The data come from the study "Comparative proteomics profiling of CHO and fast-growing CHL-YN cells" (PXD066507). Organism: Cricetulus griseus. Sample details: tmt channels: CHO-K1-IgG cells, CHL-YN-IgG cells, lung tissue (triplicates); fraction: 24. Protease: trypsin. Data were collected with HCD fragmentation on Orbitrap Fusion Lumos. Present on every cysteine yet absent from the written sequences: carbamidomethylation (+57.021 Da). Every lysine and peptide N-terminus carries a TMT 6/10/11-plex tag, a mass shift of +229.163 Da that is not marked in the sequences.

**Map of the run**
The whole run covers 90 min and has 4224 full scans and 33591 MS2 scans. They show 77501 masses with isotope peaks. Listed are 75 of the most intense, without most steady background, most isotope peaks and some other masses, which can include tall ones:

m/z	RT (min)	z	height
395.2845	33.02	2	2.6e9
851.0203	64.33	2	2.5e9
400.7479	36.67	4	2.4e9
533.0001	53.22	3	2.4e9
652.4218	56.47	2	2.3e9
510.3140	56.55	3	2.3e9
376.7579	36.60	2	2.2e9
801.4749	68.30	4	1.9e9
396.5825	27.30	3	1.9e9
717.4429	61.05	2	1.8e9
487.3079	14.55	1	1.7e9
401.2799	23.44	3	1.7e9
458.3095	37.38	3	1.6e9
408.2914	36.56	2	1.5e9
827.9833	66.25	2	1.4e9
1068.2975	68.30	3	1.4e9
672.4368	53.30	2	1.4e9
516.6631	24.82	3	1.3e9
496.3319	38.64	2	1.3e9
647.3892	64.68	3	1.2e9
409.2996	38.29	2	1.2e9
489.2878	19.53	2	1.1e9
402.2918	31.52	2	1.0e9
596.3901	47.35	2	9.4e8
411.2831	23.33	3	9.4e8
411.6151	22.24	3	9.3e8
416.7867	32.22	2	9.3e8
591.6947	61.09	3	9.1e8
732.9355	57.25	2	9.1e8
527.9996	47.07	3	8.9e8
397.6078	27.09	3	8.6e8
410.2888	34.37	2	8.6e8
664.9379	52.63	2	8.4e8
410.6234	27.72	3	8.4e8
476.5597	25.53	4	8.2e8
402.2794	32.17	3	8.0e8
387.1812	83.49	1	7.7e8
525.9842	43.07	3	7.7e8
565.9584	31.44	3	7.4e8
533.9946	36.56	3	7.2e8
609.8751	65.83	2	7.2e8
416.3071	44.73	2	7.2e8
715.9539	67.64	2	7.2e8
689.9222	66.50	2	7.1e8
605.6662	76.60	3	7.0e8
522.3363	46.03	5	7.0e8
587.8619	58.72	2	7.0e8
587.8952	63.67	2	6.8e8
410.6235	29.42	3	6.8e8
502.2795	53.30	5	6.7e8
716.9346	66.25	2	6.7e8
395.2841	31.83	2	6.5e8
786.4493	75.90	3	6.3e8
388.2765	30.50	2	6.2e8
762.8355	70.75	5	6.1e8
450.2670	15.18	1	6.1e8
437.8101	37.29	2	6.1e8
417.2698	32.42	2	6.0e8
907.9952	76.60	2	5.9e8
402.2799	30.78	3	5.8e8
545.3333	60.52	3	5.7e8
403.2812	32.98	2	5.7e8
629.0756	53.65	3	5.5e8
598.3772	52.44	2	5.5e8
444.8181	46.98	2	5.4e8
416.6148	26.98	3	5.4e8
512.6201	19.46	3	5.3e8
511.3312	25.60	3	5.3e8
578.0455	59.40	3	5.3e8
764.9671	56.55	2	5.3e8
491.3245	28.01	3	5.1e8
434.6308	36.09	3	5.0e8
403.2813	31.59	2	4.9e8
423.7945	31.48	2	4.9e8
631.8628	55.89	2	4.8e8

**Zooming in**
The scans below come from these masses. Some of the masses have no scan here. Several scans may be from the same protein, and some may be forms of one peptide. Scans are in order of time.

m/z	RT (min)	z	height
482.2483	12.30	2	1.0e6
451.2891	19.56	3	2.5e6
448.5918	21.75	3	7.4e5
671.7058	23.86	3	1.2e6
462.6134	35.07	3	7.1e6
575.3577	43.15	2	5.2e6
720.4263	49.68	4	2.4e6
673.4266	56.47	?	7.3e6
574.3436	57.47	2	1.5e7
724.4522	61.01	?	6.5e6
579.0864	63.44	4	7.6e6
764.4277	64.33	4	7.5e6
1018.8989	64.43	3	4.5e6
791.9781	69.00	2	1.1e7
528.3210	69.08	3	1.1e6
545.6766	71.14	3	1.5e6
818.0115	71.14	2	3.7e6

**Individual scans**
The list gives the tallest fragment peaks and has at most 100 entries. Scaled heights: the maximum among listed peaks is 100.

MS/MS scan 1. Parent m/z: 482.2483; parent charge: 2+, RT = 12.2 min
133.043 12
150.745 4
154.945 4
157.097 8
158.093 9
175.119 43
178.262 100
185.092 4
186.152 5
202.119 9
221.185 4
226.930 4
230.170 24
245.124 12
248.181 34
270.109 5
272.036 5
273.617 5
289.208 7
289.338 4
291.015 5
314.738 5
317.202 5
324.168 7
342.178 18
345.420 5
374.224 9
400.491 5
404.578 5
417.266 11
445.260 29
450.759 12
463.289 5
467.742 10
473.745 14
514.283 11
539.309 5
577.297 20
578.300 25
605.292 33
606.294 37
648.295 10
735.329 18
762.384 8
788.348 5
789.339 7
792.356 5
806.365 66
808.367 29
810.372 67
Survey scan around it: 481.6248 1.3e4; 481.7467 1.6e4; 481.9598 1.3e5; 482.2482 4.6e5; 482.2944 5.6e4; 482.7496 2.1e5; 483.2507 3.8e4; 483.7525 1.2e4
Annotation: {"y1+ +R": 175.119, "b1+ +S": 317.202, "b2+ +G": 374.224, "b3+ +A": 445.260, "b4+ +C": 605.292, "y1-NH3+": 158.093, "y2-NH3+": 245.124, "y3-NH3+": 342.178, "a1+": 289.208, "a3+": 417.266, "a4+": 577.297, "imm. C(cam)": 133.043, "tag ion": 230.170}
Likeliest peptide: SGACPSR (confidence 55%) / another sequence or form (confidence 45%)

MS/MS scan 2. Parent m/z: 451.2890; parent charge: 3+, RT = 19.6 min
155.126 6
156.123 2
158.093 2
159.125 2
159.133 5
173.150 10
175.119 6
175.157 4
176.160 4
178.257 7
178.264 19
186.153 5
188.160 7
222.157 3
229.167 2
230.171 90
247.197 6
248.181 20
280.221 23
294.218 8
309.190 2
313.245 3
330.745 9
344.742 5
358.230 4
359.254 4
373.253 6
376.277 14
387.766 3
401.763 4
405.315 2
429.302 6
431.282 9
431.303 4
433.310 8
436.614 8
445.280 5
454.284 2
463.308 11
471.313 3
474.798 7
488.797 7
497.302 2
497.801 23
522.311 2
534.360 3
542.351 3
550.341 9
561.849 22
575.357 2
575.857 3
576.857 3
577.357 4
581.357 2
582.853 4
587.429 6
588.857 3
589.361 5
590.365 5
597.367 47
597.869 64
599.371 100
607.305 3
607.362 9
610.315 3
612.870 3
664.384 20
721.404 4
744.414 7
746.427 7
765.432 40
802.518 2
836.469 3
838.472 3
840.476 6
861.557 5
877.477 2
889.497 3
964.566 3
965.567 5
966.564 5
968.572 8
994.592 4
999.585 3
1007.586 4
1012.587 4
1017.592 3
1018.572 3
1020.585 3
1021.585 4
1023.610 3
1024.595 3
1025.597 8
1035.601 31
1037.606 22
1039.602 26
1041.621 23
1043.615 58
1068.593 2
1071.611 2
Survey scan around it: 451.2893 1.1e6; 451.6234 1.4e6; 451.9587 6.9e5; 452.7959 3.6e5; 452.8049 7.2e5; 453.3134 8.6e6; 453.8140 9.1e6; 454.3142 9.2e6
Annotation: {"y1+ +K": 376.277, "y2+ +S": 463.308, "y3+ +S": 550.341, "y4+ +G": 607.362, "y5+ +G": 664.384, "y6+ +T": 765.432, "b1+ +K": 587.429, "b1++": 294.218, "b2++ +T": 344.742, "b3++ +G": 373.253, "b4+ +G": 802.518, "b4++": 401.763, "b5++ +S": 445.280, "b6++ +S": 488.797, "y1-NH3+": 359.254, "tag ion": 230.171}
Likeliest peptide: KTGGSSK (confidence 99%)

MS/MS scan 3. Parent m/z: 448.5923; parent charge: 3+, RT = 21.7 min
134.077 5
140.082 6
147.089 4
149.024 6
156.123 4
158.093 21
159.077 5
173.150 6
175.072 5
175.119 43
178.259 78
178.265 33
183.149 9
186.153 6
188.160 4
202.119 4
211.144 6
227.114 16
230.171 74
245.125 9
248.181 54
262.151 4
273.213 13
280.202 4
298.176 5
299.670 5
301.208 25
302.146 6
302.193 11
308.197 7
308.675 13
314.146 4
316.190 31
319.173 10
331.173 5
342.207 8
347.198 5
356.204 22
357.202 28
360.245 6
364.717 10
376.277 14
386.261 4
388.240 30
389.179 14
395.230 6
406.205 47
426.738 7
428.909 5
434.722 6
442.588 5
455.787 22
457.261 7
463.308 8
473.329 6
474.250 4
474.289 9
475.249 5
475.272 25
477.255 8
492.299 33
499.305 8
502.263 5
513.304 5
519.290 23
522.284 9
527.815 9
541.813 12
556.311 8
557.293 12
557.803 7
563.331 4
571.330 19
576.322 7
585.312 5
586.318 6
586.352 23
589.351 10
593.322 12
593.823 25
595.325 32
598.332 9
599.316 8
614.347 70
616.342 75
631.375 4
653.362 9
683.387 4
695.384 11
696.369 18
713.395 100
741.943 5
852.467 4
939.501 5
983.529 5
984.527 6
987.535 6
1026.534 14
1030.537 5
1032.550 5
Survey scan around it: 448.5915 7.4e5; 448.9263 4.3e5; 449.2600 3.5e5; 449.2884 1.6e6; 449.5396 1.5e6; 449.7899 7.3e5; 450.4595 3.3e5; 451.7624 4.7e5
Annotation: {"y1+ +R": 175.119, "y2+ +S": 262.151, "y3+ +G": 319.173, "y4+ +S": 406.205, "y5+ +L": 519.290, "y6+ +P": 616.342, "y6++": 308.675, "y7+ +P": 713.395, "y7++": 357.202, "y10++ +SSR": 522.284, "b1+ +A": 301.208, "b2+ +S": 388.240, "b3+ +S": 475.272, "b4+ +R": 631.375, "b4++": 316.190, "b5++ +P": 364.717, "b8++ +PLS": 513.304, "b9++ +G": 541.813, "y1-NH3+": 158.093, "y2-NH3+": 245.125, "y3-NH3+": 302.146, "y4-NH3+": 389.179, "y5-NH3+": 502.263, "y6-H2O+": 598.332, "y6-NH3+": 599.316, "y6-H2O++": 299.670, "y7-H2O+": 695.384, "y7-NH3+": 696.369, "y8-NH3+": 852.467, "y8-NH3++": 426.738, "y9-NH3+": 939.501, "y10-NH3+": 1026.534, "b3-H2O+": 457.261, "b4-NH3+": 614.347, "b5-NH3++": 356.204, "b10-H2O++": 576.322, "a1+": 273.213, "a2+": 360.245, "prec-H2O+++": 442.588, "int(SS)": 175.072, "int(PL-CO)": 183.149, "int(PL)": 211.144, "int(PLS)": 298.176, "int(PPL)": 308.197, "int(SSR)": 331.173, "int(PPLS)": 395.230, "tag ion": 230.171}
Likeliest peptide: ASSRPPLSGSR (confidence 99%)

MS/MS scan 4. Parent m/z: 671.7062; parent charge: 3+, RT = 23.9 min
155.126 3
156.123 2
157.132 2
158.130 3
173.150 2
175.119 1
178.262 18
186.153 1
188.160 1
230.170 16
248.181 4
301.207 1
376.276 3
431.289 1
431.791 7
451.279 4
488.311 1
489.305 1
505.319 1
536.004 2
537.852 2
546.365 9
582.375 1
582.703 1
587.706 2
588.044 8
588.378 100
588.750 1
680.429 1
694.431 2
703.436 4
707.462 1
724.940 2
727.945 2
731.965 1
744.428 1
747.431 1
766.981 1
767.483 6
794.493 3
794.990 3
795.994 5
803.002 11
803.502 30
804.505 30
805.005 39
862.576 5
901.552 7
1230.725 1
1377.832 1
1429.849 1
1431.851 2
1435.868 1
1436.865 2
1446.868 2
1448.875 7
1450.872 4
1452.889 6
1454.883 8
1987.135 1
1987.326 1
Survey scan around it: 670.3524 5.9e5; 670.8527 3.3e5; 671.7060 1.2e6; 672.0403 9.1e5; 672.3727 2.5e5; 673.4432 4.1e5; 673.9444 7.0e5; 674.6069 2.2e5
Annotation: no assignments
Likeliest peptide: no confident match

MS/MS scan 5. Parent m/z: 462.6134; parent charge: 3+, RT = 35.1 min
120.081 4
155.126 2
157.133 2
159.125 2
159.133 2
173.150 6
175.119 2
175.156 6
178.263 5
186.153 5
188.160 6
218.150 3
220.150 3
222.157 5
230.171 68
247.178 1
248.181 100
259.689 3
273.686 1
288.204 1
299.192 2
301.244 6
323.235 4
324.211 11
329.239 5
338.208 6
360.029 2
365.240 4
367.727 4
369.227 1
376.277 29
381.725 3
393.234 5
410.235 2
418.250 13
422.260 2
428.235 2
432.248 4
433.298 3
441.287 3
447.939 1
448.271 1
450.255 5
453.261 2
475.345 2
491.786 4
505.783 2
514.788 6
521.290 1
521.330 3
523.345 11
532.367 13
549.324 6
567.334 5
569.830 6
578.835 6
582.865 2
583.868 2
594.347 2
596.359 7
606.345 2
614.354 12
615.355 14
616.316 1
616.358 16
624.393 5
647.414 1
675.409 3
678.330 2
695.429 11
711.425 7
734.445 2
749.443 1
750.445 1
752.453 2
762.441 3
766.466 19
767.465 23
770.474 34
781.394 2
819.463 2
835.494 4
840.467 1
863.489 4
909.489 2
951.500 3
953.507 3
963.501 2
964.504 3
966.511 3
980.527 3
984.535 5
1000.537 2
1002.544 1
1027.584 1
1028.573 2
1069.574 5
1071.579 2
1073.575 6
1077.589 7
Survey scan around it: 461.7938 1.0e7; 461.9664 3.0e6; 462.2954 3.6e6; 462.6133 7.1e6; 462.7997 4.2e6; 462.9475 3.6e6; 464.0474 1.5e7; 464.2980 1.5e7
Annotation: {"y1+ +K": 376.277, "y5++": 432.248, "b1+ +V": 329.239, "b3+ +PP": 523.345, "b5+ +PE": 749.443, "b6+ +N": 863.489, "a1+": 301.244, "a6+": 835.494, "imm. F": 120.081, "tag ion": 230.171}
Likeliest peptide: VPPPENFK (confidence 50%) / another sequence or form (confidence 50%)

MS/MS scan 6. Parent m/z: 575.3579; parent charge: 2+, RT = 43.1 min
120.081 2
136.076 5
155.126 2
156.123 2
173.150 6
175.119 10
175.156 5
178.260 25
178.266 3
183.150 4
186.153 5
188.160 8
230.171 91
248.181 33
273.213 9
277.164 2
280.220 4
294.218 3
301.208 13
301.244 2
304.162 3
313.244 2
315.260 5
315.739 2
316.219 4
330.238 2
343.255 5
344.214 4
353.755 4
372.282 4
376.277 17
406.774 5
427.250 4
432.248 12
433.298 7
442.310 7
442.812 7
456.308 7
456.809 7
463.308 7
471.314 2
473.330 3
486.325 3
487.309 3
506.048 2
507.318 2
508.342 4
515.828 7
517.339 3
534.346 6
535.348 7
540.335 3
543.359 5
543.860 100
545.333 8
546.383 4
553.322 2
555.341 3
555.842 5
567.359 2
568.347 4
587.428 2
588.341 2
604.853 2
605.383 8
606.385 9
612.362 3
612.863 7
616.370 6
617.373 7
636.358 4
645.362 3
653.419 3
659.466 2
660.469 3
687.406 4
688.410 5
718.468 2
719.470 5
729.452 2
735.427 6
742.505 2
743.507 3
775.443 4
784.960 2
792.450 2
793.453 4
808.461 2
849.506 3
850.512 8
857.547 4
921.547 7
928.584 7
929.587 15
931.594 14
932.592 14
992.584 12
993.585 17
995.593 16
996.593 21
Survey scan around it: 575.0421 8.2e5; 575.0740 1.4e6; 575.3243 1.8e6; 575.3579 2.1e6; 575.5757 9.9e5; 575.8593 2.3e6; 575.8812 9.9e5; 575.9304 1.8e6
Annotation: {"y1+ +K": 376.277, "y2+ +S": 463.308, "y3+ +A": 534.346, "y4+ +A": 605.383, "y5+ +L": 718.468, "y6+ +M": 849.506, "b1+ +A": 301.208, "b2+ +M": 432.248, "b3+ +L": 545.333, "b4+ +A": 616.370, "b5+ +A": 687.406, "a1+": 273.213, "a3+": 517.339, "tag ion": 230.171}
Likeliest peptide: AMLAASK (confidence 90%)

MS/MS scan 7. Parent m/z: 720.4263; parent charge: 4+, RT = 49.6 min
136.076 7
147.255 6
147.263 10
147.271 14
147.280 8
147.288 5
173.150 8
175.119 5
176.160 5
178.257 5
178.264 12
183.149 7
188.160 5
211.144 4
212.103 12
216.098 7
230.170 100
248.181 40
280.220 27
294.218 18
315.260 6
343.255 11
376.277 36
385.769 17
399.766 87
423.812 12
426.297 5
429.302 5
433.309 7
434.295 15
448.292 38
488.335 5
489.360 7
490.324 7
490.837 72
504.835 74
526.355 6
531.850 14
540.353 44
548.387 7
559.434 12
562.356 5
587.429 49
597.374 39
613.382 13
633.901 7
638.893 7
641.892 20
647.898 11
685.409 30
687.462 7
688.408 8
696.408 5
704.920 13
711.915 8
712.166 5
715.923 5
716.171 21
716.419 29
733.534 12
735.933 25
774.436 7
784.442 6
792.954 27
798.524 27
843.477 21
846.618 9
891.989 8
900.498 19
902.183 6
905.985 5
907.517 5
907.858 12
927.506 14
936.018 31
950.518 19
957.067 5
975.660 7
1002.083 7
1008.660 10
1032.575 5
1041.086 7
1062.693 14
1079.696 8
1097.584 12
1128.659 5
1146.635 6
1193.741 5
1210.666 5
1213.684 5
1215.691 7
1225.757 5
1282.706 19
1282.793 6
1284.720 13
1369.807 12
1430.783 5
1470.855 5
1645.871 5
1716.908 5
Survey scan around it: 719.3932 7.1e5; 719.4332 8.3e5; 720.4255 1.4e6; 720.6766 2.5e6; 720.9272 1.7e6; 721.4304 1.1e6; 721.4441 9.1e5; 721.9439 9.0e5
Annotation: {"y1+ +K": 376.277, "y2+ +K": 733.534, "y3+ +L": 846.618, "y3++": 423.812, "y4+ +E": 975.660, "y4++": 488.335, "y5+ +S": 1062.693, "y5++": 531.850, "y6+ +Y": 1225.757, "y6++": 613.382, "y7++ +G": 641.892, "y8+ +S": 1369.807, "y8++": 685.409, "y9+ +T": 1470.855, "y9++": 735.933, "y10++ +N": 792.954, "y11++ +T": 843.477, "y12++ +N": 900.498, "y13++ +A": 936.018, "y15++ +PL": 1041.086, "y17++ +PN": 1146.635, "b1+ +K": 587.429, "b1++": 294.218, "b3+ +PN": 798.524, "b3++": 399.766, "b4++ +P": 448.292, "b5+ +L": 1008.660, "b5++": 504.835, "b6+ +A": 1079.696, "b6++": 540.353, "b7+ +N": 1193.741, "b7++": 597.374, "b8++ +T": 647.898, "b9++ +N": 704.920, "y10-NH3++": 784.442, "y12-NH3++": 891.989, "y13-NH3++": 927.506, "y15-NH3++": 1032.575, "b8-H2O++": 638.893, "b9-NH3++": 696.408, "a1+": 559.434, "prec-H2O++++": 715.923, "prec-NH3++++": 716.171, "int(PL-CO)": 183.149, "int(PL)": 211.144, "int(PN)": 212.103, "int(NT)": 216.098, "imm. Y": 136.076, "tag ion": 230.170, "prec-NH3++++ isotope": 716.419}
Likeliest peptide: KPNPLANTNTSGYSELKK (confidence 99%)

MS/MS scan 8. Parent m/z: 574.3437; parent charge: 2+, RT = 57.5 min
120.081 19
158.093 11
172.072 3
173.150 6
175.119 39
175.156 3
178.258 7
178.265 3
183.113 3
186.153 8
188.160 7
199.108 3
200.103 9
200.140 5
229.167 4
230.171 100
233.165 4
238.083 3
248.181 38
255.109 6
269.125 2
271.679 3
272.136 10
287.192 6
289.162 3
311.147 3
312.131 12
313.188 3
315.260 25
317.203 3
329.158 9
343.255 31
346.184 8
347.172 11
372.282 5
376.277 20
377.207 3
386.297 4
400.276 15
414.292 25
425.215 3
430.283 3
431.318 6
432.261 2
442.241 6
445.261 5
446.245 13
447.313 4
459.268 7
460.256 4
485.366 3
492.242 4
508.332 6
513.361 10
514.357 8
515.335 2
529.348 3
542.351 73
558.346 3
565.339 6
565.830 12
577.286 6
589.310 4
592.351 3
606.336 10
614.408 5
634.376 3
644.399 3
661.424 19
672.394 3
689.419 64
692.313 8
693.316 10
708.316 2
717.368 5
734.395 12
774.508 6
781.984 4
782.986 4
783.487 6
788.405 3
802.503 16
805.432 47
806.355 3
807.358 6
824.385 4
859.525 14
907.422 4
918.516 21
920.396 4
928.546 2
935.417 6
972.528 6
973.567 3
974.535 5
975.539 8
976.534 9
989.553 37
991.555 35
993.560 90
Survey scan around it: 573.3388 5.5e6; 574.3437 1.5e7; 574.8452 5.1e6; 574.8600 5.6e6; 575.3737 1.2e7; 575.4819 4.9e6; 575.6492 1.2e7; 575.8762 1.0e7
Annotation: {"y1+ +R": 175.119, "y2+ +N": 289.162, "y3+ +G": 346.184, "y4+ +I": 459.268, "y5+ +F": 606.336, "y6+ +Q": 734.395, "y7+ +A": 805.432, "b1+ +L": 343.255, "b2+ +A": 414.292, "b3+ +Q": 542.351, "b4+ +F": 689.419, "b5+ +I": 802.503, "b6+ +G": 859.525, "b7+ +N": 973.567, "y1-NH3+": 158.093, "y2-NH3+": 272.136, "y3-NH3+": 329.158, "y4-NH3+": 442.241, "y5-NH3+": 589.310, "y6-NH3+": 717.368, "y7-NH3+": 788.405, "b4-NH3+": 672.394, "a1+": 315.260, "a2+": 386.297, "a3+": 514.357, "a4+": 661.424, "a5+": 774.508, "prec-H2O++": 565.339, "prec-NH3++": 565.830, "int(GN)": 172.072, "int(AQ)": 200.103, "int(AQF)": 347.172, "int(AQFI)": 460.256, "imm. F": 120.081, "tag ion": 230.171}
Likeliest peptide: LAQFIGNR (confidence 99%)

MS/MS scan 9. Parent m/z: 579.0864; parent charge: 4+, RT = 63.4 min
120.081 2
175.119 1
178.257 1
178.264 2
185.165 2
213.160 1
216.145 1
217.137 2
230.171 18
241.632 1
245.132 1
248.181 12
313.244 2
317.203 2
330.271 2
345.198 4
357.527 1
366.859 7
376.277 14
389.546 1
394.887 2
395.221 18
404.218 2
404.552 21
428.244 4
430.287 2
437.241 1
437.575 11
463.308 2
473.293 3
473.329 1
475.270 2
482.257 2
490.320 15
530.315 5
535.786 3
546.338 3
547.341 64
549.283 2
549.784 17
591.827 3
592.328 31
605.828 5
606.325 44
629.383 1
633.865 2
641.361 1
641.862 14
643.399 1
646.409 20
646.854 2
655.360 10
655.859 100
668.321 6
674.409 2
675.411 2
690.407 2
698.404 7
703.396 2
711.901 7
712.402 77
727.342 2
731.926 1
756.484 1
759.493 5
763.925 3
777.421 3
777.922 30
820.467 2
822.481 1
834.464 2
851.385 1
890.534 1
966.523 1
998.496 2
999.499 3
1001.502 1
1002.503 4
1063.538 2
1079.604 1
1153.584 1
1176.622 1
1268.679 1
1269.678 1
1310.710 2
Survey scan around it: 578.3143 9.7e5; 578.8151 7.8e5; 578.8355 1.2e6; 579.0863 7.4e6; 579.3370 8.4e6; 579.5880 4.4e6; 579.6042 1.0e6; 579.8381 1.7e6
Annotation: {"y1+ +K": 376.277, "y2+ +N": 490.320, "y4+ +AE": 690.407, "b1+ +S": 317.203, "b7+": 1310.710, "b7++": 655.859, "b7+++": 437.575, "y2-NH3+": 473.293, "b7-H2O++": 646.854, "tag ion": 230.171}
Likeliest peptide: SMKEGRYTVLAENK (confidence 40%) / another sequence or form (confidence 60%)

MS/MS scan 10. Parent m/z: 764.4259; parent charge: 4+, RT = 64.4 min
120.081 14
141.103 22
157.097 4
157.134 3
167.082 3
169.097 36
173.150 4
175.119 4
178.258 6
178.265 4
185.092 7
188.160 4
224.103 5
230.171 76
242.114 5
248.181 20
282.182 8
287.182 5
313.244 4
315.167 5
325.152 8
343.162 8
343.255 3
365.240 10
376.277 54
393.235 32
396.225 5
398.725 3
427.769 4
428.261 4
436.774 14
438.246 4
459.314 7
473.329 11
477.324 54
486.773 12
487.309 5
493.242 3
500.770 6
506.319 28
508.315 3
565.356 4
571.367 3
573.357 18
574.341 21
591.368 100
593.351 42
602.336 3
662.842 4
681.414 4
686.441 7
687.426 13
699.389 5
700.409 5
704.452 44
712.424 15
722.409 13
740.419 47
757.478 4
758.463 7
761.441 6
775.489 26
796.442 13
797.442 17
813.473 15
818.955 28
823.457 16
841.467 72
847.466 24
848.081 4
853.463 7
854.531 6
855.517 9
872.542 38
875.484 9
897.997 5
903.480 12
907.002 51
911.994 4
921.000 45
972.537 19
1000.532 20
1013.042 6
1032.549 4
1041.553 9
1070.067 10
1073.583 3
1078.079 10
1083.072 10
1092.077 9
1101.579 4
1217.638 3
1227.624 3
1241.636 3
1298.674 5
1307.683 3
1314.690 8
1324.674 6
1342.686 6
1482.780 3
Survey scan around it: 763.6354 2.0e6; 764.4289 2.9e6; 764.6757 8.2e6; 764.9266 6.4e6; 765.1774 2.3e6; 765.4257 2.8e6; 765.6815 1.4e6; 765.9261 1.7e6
Annotation: {"y1+ +K": 376.277, "y2+ +T": 477.324, "y3+ +N": 591.368, "y4+ +L": 704.452, "y5+ +A": 775.489, "y6+ +P": 872.542, "y6++": 436.774, "b1+ +Y": 393.235, "b2+ +L": 506.319, "b3+ +S": 593.351, "b4+ +F": 740.419, "b5+ +T": 841.467, "b9++": 761.441, "b10++ +D": 818.955, "b11++ +G": 847.466, "b12++ +F": 921.000, "b14++ +PS": 1013.042, "b15++ +G": 1041.553, "b16++ +T": 1092.077, "y2-H2O+": 459.314, "y3-H2O+": 573.357, "y3-NH3+": 574.341, "y3-H2O++": 287.182, "y4-H2O+": 686.441, "y4-NH3+": 687.426, "y5-H2O+": 757.478, "y5-NH3+": 758.463, "y6-H2O+": 854.531, "y6-NH3+": 855.517, "y6-H2O++": 427.769, "y6-NH3++": 428.261, "b4-H2O+": 722.409, "b5-H2O+": 823.457, "b12-H2O++": 911.994, "b15-H2O++": 1032.549, "b16-H2O++": 1083.072, "a1+": 365.240, "a3+": 565.356, "a4+": 712.424, "a5+": 813.473, "int(PA-CO)": 141.103, "int(PS-CO)": 157.097, "int(PS-H2O)": 167.082, "int(PA)": 169.097, "int(PS)": 185.092, "int(PSG-H2O)": 224.103, "int(PSG)": 242.114, "int(PAL)": 282.182, "int(PSGT)": 343.162, "int(PALN)": 396.225, "int(EK)": 487.309, "int(EKD)": 602.336, "int(PPEK)": 681.414, "int(PEKD)": 699.389, "int(PPEKD)": 796.442, "int(PPEKDG)": 853.463, "int(PEKDGF)": 903.480, "imm. F": 120.081, "tag ion": 230.171}
Likeliest peptide: YLSFTPPEKDGFPSGTPALNTK (confidence 99%)

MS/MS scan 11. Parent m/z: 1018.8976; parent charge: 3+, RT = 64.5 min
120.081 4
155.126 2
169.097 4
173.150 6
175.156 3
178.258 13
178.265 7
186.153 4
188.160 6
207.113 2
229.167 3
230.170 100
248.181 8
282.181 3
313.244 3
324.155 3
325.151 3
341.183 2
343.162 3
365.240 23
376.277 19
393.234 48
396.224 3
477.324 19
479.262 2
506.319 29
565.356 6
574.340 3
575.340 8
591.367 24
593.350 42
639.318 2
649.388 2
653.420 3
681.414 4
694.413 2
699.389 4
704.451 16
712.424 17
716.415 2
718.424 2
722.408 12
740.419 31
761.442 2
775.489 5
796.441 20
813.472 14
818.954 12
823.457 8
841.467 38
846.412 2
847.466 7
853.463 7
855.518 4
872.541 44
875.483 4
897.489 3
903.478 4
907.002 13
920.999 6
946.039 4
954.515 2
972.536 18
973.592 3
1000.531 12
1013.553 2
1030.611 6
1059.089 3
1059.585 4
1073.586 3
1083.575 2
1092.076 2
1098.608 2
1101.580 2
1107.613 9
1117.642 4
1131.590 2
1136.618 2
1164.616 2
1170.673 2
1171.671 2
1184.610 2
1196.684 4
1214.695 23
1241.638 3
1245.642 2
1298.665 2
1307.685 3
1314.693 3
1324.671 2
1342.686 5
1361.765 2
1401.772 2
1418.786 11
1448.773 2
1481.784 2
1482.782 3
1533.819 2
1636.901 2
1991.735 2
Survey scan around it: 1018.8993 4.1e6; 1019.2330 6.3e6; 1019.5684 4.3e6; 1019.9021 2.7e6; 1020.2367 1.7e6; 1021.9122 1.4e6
Same neutral mass as scan 10, at another charge and at about the same time. Recurring here: that scan's b12++, b16++, y1+, y2+, y3+, y4+, y5+ and y6+.
Annotation: {"y1+ +K": 376.277, "y2+ +T": 477.324, "y3+ +N": 591.367, "y4+ +L": 704.451, "y5+ +A": 775.489, "y6+ +P": 872.541, "y7+ +T": 973.592, "y8+ +G": 1030.611, "y9+ +S": 1117.642, "y10+ +P": 1214.695, "y11+ +F": 1361.765, "y12+ +G": 1418.786, "y13+ +D": 1533.819, "y14++ +K": 946.039, "y16++ +PE": 1059.089, "y17++ +P": 1107.613, "b1+ +Y": 393.234, "b2+ +L": 506.319, "b3+ +S": 593.350, "b4+ +F": 740.419, "b5+ +T": 841.467, "b8+ +PPE": 1164.616, "b9++ +K": 761.442, "b10+ +D": 1636.901, "b10++": 818.954, "b11++ +G": 847.466, "b12++ +F": 920.999, "b16++": 1092.076, "y3-NH3+": 574.340, "y6-NH3+": 855.518, "y10-H2O+": 1196.684, "y12-NH3+": 1401.772, "y17-H2O++": 1098.608, "b3-H2O+": 575.340, "b4-H2O+": 722.408, "b5-H2O+": 823.457, "b17-H2O++": 1131.590, "a1+": 365.240, "a3+": 565.356, "a4+": 712.424, "a5+": 813.472, "a8+": 1136.618, "int(PA)": 169.097, "int(PAL)": 282.181, "int(PPE)": 324.155, "int(PSGT)": 343.162, "int(PALN)": 396.224, "int(PPEK)": 681.414, "int(PEKD)": 699.389, "int(PPEKD)": 796.441, "int(PPEKDG)": 853.463, "int(PEKDGF)": 903.478, "imm. F": 120.081, "tag ion": 230.170, "y16++ isotope": 1059.585}
Likeliest peptide: YLSFTPPEKDGFPSGTPALNTK (confidence 99%)

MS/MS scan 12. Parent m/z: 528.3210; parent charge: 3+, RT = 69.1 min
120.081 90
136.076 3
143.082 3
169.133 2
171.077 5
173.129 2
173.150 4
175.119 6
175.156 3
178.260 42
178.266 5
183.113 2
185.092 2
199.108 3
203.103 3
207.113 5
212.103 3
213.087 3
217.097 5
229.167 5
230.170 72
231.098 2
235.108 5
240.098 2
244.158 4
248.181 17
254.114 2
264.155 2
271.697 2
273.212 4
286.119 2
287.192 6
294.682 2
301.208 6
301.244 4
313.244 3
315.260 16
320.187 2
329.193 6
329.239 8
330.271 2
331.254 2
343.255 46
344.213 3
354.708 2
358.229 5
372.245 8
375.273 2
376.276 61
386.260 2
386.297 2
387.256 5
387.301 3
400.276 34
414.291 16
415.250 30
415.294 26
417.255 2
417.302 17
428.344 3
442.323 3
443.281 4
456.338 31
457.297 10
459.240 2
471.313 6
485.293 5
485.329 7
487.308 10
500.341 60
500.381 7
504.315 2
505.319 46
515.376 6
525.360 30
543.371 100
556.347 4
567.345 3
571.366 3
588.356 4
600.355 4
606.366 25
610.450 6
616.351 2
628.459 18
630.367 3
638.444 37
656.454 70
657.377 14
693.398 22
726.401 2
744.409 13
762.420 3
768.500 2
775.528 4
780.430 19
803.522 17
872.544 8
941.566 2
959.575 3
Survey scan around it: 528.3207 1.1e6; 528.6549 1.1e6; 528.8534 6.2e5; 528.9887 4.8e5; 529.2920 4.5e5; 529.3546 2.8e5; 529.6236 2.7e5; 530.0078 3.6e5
Annotation: {"y1+ +K": 376.276, "y2+ +E": 505.319, "y3+ +T": 606.366, "y4+ +S": 693.398, "y5+ +S": 780.430, "b1+ +I": 343.255, "b2+ +I": 456.338, "b3+ +S": 543.371, "b4+ +I": 656.454, "b5+ +F": 803.522, "y2-H2O+": 487.308, "y2-H2O++": 244.158, "y3-H2O+": 588.356, "y3-H2O++": 294.682, "y5-H2O+": 762.420, "b3-H2O+": 525.360, "b4-H2O+": 638.444, "b6-H2O+": 872.544, "b7-H2O+": 959.575, "a1+": 315.260, "a2+": 428.344, "a3+": 515.376, "a4+": 628.459, "a5+": 775.528, "int(TE-CO)": 203.103, "int(FS-CO)": 207.113, "int(TE-H2O)": 213.087, "int(FS-H2O)": 217.097, "int(TE)": 231.098, "int(FS)": 235.108, "imm. F": 120.081, "tag ion": 230.170}
Likeliest peptide: IISIFSSTEK (confidence 99%)

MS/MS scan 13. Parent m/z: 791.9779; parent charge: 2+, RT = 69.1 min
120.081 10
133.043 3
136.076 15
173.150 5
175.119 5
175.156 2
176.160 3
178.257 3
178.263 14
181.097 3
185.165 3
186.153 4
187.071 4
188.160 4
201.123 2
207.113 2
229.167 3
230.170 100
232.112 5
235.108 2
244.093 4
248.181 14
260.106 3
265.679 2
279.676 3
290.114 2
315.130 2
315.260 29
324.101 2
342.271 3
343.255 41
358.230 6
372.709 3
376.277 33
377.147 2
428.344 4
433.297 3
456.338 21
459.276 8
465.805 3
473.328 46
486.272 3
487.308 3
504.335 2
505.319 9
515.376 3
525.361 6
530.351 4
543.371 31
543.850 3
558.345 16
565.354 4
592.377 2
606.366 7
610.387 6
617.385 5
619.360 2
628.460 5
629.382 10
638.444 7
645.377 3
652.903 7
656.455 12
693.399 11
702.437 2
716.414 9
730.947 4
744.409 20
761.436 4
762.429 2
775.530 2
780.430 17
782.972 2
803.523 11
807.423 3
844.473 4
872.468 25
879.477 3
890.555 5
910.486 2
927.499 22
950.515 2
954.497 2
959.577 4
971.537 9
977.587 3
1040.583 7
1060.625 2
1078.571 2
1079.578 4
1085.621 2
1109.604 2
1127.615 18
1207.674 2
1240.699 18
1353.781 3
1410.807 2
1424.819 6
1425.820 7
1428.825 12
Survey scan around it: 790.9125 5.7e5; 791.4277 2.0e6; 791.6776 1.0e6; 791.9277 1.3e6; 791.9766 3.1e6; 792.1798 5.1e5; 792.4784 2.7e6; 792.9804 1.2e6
The same neutral mass as scan 12, at another charge and at about the same time. The peaks in common include that scan's b3+, b4+, b5+, y1+, y2+, y3+, y4+ and y5+.
Annotation: {"y1+ +K": 376.277, "y2+ +E": 505.319, "y3+ +T": 606.366, "y4+ +S": 693.399, "y5+ +S": 780.430, "y6+ +F": 927.499, "y7+ +I": 1040.583, "y8+ +S": 1127.615, "y9+ +I": 1240.699, "b1+ +I": 343.255, "b2+ +I": 456.338, "b3+ +S": 543.371, "b4+ +I": 656.455, "b5+ +F": 803.523, "b6+ +S": 890.555, "b7+ +S": 977.587, "b9+ +TE": 1207.674, "y2-H2O+": 487.308, "y8-H2O+": 1109.604, "b3-H2O+": 525.361, "b4-H2O+": 638.444, "b7-H2O+": 959.577, "b8-H2O+": 1060.625, "a1+": 315.260, "a2+": 428.344, "a3+": 515.376, "a4+": 628.460, "a5+": 775.530, "prec-H2O++": 782.972, "int(IS)": 201.123, "int(FS-CO)": 207.113, "int(FS)": 235.108, "imm. F": 120.081, "tag ion": 230.170}
Likeliest peptide: IISIFSSTEK (confidence 99%)

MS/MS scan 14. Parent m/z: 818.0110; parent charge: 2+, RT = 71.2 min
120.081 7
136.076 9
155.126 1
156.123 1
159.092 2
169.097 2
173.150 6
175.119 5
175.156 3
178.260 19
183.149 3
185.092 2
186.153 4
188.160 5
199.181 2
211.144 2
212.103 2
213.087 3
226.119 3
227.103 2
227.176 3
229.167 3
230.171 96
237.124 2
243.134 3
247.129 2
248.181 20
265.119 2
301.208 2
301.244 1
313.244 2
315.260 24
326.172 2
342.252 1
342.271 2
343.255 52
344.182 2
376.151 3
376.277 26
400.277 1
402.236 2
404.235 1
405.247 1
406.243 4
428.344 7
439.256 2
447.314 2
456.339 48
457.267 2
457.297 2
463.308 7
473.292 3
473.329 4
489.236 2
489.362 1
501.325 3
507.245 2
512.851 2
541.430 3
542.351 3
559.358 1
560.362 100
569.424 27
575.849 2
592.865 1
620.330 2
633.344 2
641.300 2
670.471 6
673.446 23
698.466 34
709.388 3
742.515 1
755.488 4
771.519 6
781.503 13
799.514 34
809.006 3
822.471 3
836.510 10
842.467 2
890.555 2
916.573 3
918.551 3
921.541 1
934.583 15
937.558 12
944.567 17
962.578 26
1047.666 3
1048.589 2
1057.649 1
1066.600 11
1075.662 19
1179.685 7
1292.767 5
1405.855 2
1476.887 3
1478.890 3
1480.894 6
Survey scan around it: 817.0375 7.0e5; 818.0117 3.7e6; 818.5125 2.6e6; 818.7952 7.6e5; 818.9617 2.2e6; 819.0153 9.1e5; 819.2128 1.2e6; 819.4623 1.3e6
Annotation: {"y1+ +K": 376.277, "y2+ +S": 463.308, "y3+ +P": 560.362, "y4+ +L": 673.446, "y5+ +Y": 836.510, "y6+ +T": 937.558, "y7+ +E": 1066.600, "y8+ +L": 1179.685, "y9+ +L": 1292.767, "b1+ +L": 343.255, "b2+ +L": 456.339, "b3+ +L": 569.424, "b4+ +E": 698.466, "b5+ +T": 799.514, "b6+ +Y": 962.578, "b7+ +L": 1075.662, "y3-H2O+": 542.351, "y7-H2O+": 1048.589, "b5-H2O+": 781.503, "b6-H2O+": 944.567, "b7-H2O+": 1057.649, "a1+": 315.260, "a2+": 428.344, "a3+": 541.430, "a4+": 670.471, "a5+": 771.519, "a6+": 934.583, "a7+": 1047.666, "prec-H2O++": 809.006, "int(LP-CO)": 183.149, "int(PS)": 185.092, "int(LL-CO)": 199.181, "int(LP)": 211.144, "int(LL)": 227.176, "int(TY-CO)": 237.124, "int(LE)": 243.134, "int(TY)": 265.119, "int(LET-H2O)": 326.172, "int(LET)": 344.182, "int(LLET)": 457.267, "int(LETY)": 507.245, "imm. Y": 136.076, "tag ion": 230.171}
Likeliest peptide: LLLETYLPSK (confidence 99%)

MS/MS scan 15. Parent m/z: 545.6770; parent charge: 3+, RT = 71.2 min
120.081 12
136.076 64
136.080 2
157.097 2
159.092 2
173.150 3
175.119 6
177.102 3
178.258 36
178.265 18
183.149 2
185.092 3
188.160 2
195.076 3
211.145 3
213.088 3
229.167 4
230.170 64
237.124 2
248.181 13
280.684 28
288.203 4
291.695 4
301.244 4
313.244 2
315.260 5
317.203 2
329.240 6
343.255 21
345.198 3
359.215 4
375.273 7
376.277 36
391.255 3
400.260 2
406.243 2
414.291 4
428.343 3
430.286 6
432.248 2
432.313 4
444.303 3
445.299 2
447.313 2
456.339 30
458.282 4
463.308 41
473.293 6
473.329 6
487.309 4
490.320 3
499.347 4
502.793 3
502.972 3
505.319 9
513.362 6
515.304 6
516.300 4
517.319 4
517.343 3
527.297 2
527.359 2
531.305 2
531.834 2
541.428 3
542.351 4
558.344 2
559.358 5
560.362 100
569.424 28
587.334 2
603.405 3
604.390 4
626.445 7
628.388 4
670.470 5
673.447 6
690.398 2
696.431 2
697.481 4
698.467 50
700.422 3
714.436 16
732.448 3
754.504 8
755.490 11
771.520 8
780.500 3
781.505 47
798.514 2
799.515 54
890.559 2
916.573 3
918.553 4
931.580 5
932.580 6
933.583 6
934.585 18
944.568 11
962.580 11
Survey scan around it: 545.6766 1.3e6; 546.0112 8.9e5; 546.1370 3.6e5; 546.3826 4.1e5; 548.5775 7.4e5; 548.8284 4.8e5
The same neutral mass as scan 14, in a different charge state and at about the same time. Shared peaks include scan 14's b3+, b4+, b5+, b6+, y1+, y2+, y3+ and y4+.
Annotation: {"y1+ +K": 376.277, "y2+ +S": 463.308, "y3+ +P": 560.362, "y3++": 280.684, "y4+ +L": 673.447, "b1+ +L": 343.255, "b2+ +L": 456.339, "b3+ +L": 569.424, "b4+ +E": 698.467, "b5+ +T": 799.515, "b6+ +Y": 962.580, "y2-H2O+": 445.299, "y3-H2O+": 542.351, "b5-H2O+": 781.505, "b6-H2O+": 944.568, "a1+": 315.260, "a2+": 428.343, "a3+": 541.428, "a4+": 670.470, "a5+": 771.520, "a6+": 934.585, "int(PS-CO)": 157.097, "int(LP-CO)": 183.149, "int(PS)": 185.092, "int(LP)": 211.145, "imm. Y": 136.076, "tag ion": 230.170}
Likeliest peptide: LLLETYLPSK (confidence 99%)

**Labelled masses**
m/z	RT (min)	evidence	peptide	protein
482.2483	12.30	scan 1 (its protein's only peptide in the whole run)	SGACPSR (uncertain)	Slpi, if the peptide is right (rests on one peptide)
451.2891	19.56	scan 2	KTGGSSK	Trip12
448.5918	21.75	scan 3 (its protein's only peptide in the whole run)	ASSRPPLSGSR	Kinesin-like protein (G3I6W1) (rests on one peptide)
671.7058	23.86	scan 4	unknown	-
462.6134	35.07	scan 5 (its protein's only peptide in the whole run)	VPPPENFK (only a guess)	Obscn, if the peptide is right (rests on one peptide)
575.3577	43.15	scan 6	AMLAASK	Sfswap
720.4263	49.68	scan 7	KPNPLANTNTSGYSELKK	Trip12
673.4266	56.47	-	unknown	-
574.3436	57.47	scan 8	LAQFIGNR	Nop56
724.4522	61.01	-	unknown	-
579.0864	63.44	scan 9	SMKEGRYTVLAENK (only a guess)	Sfswap, if the peptide is right
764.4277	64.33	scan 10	YLSFTPPEKDGFPSGTPALNTK	Pak2
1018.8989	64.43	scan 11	YLSFTPPEKDGFPSGTPALNTK	Pak2
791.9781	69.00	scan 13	IISIFSSTEK	Pak2
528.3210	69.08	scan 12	IISIFSSTEK	Pak2
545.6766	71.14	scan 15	LLLETYLPSK	Nop56
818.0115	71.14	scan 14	LLLETYLPSK	Nop56

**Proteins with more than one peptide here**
- Scans 2 and 7: 2 peptides of E3 ubiquitin-protein ligase (Trip12, A0A9J7JCS4). These scans cover residues 295-301 and 878-895 of its 2071 residues.
- Scans 8, 14 and 15: 2 peptides of Nucleolar protein 56 (Nop56, G3H451). These scans cover residues 78-87 and 213-220 of its 592 residues.
- Scans 10, 11, 12 and 13: 2 peptides of non-specific serine/threonine protein kinase (Pak2, G3GSK4). These scans cover residues 53-62 and 139-160 of its 524 residues.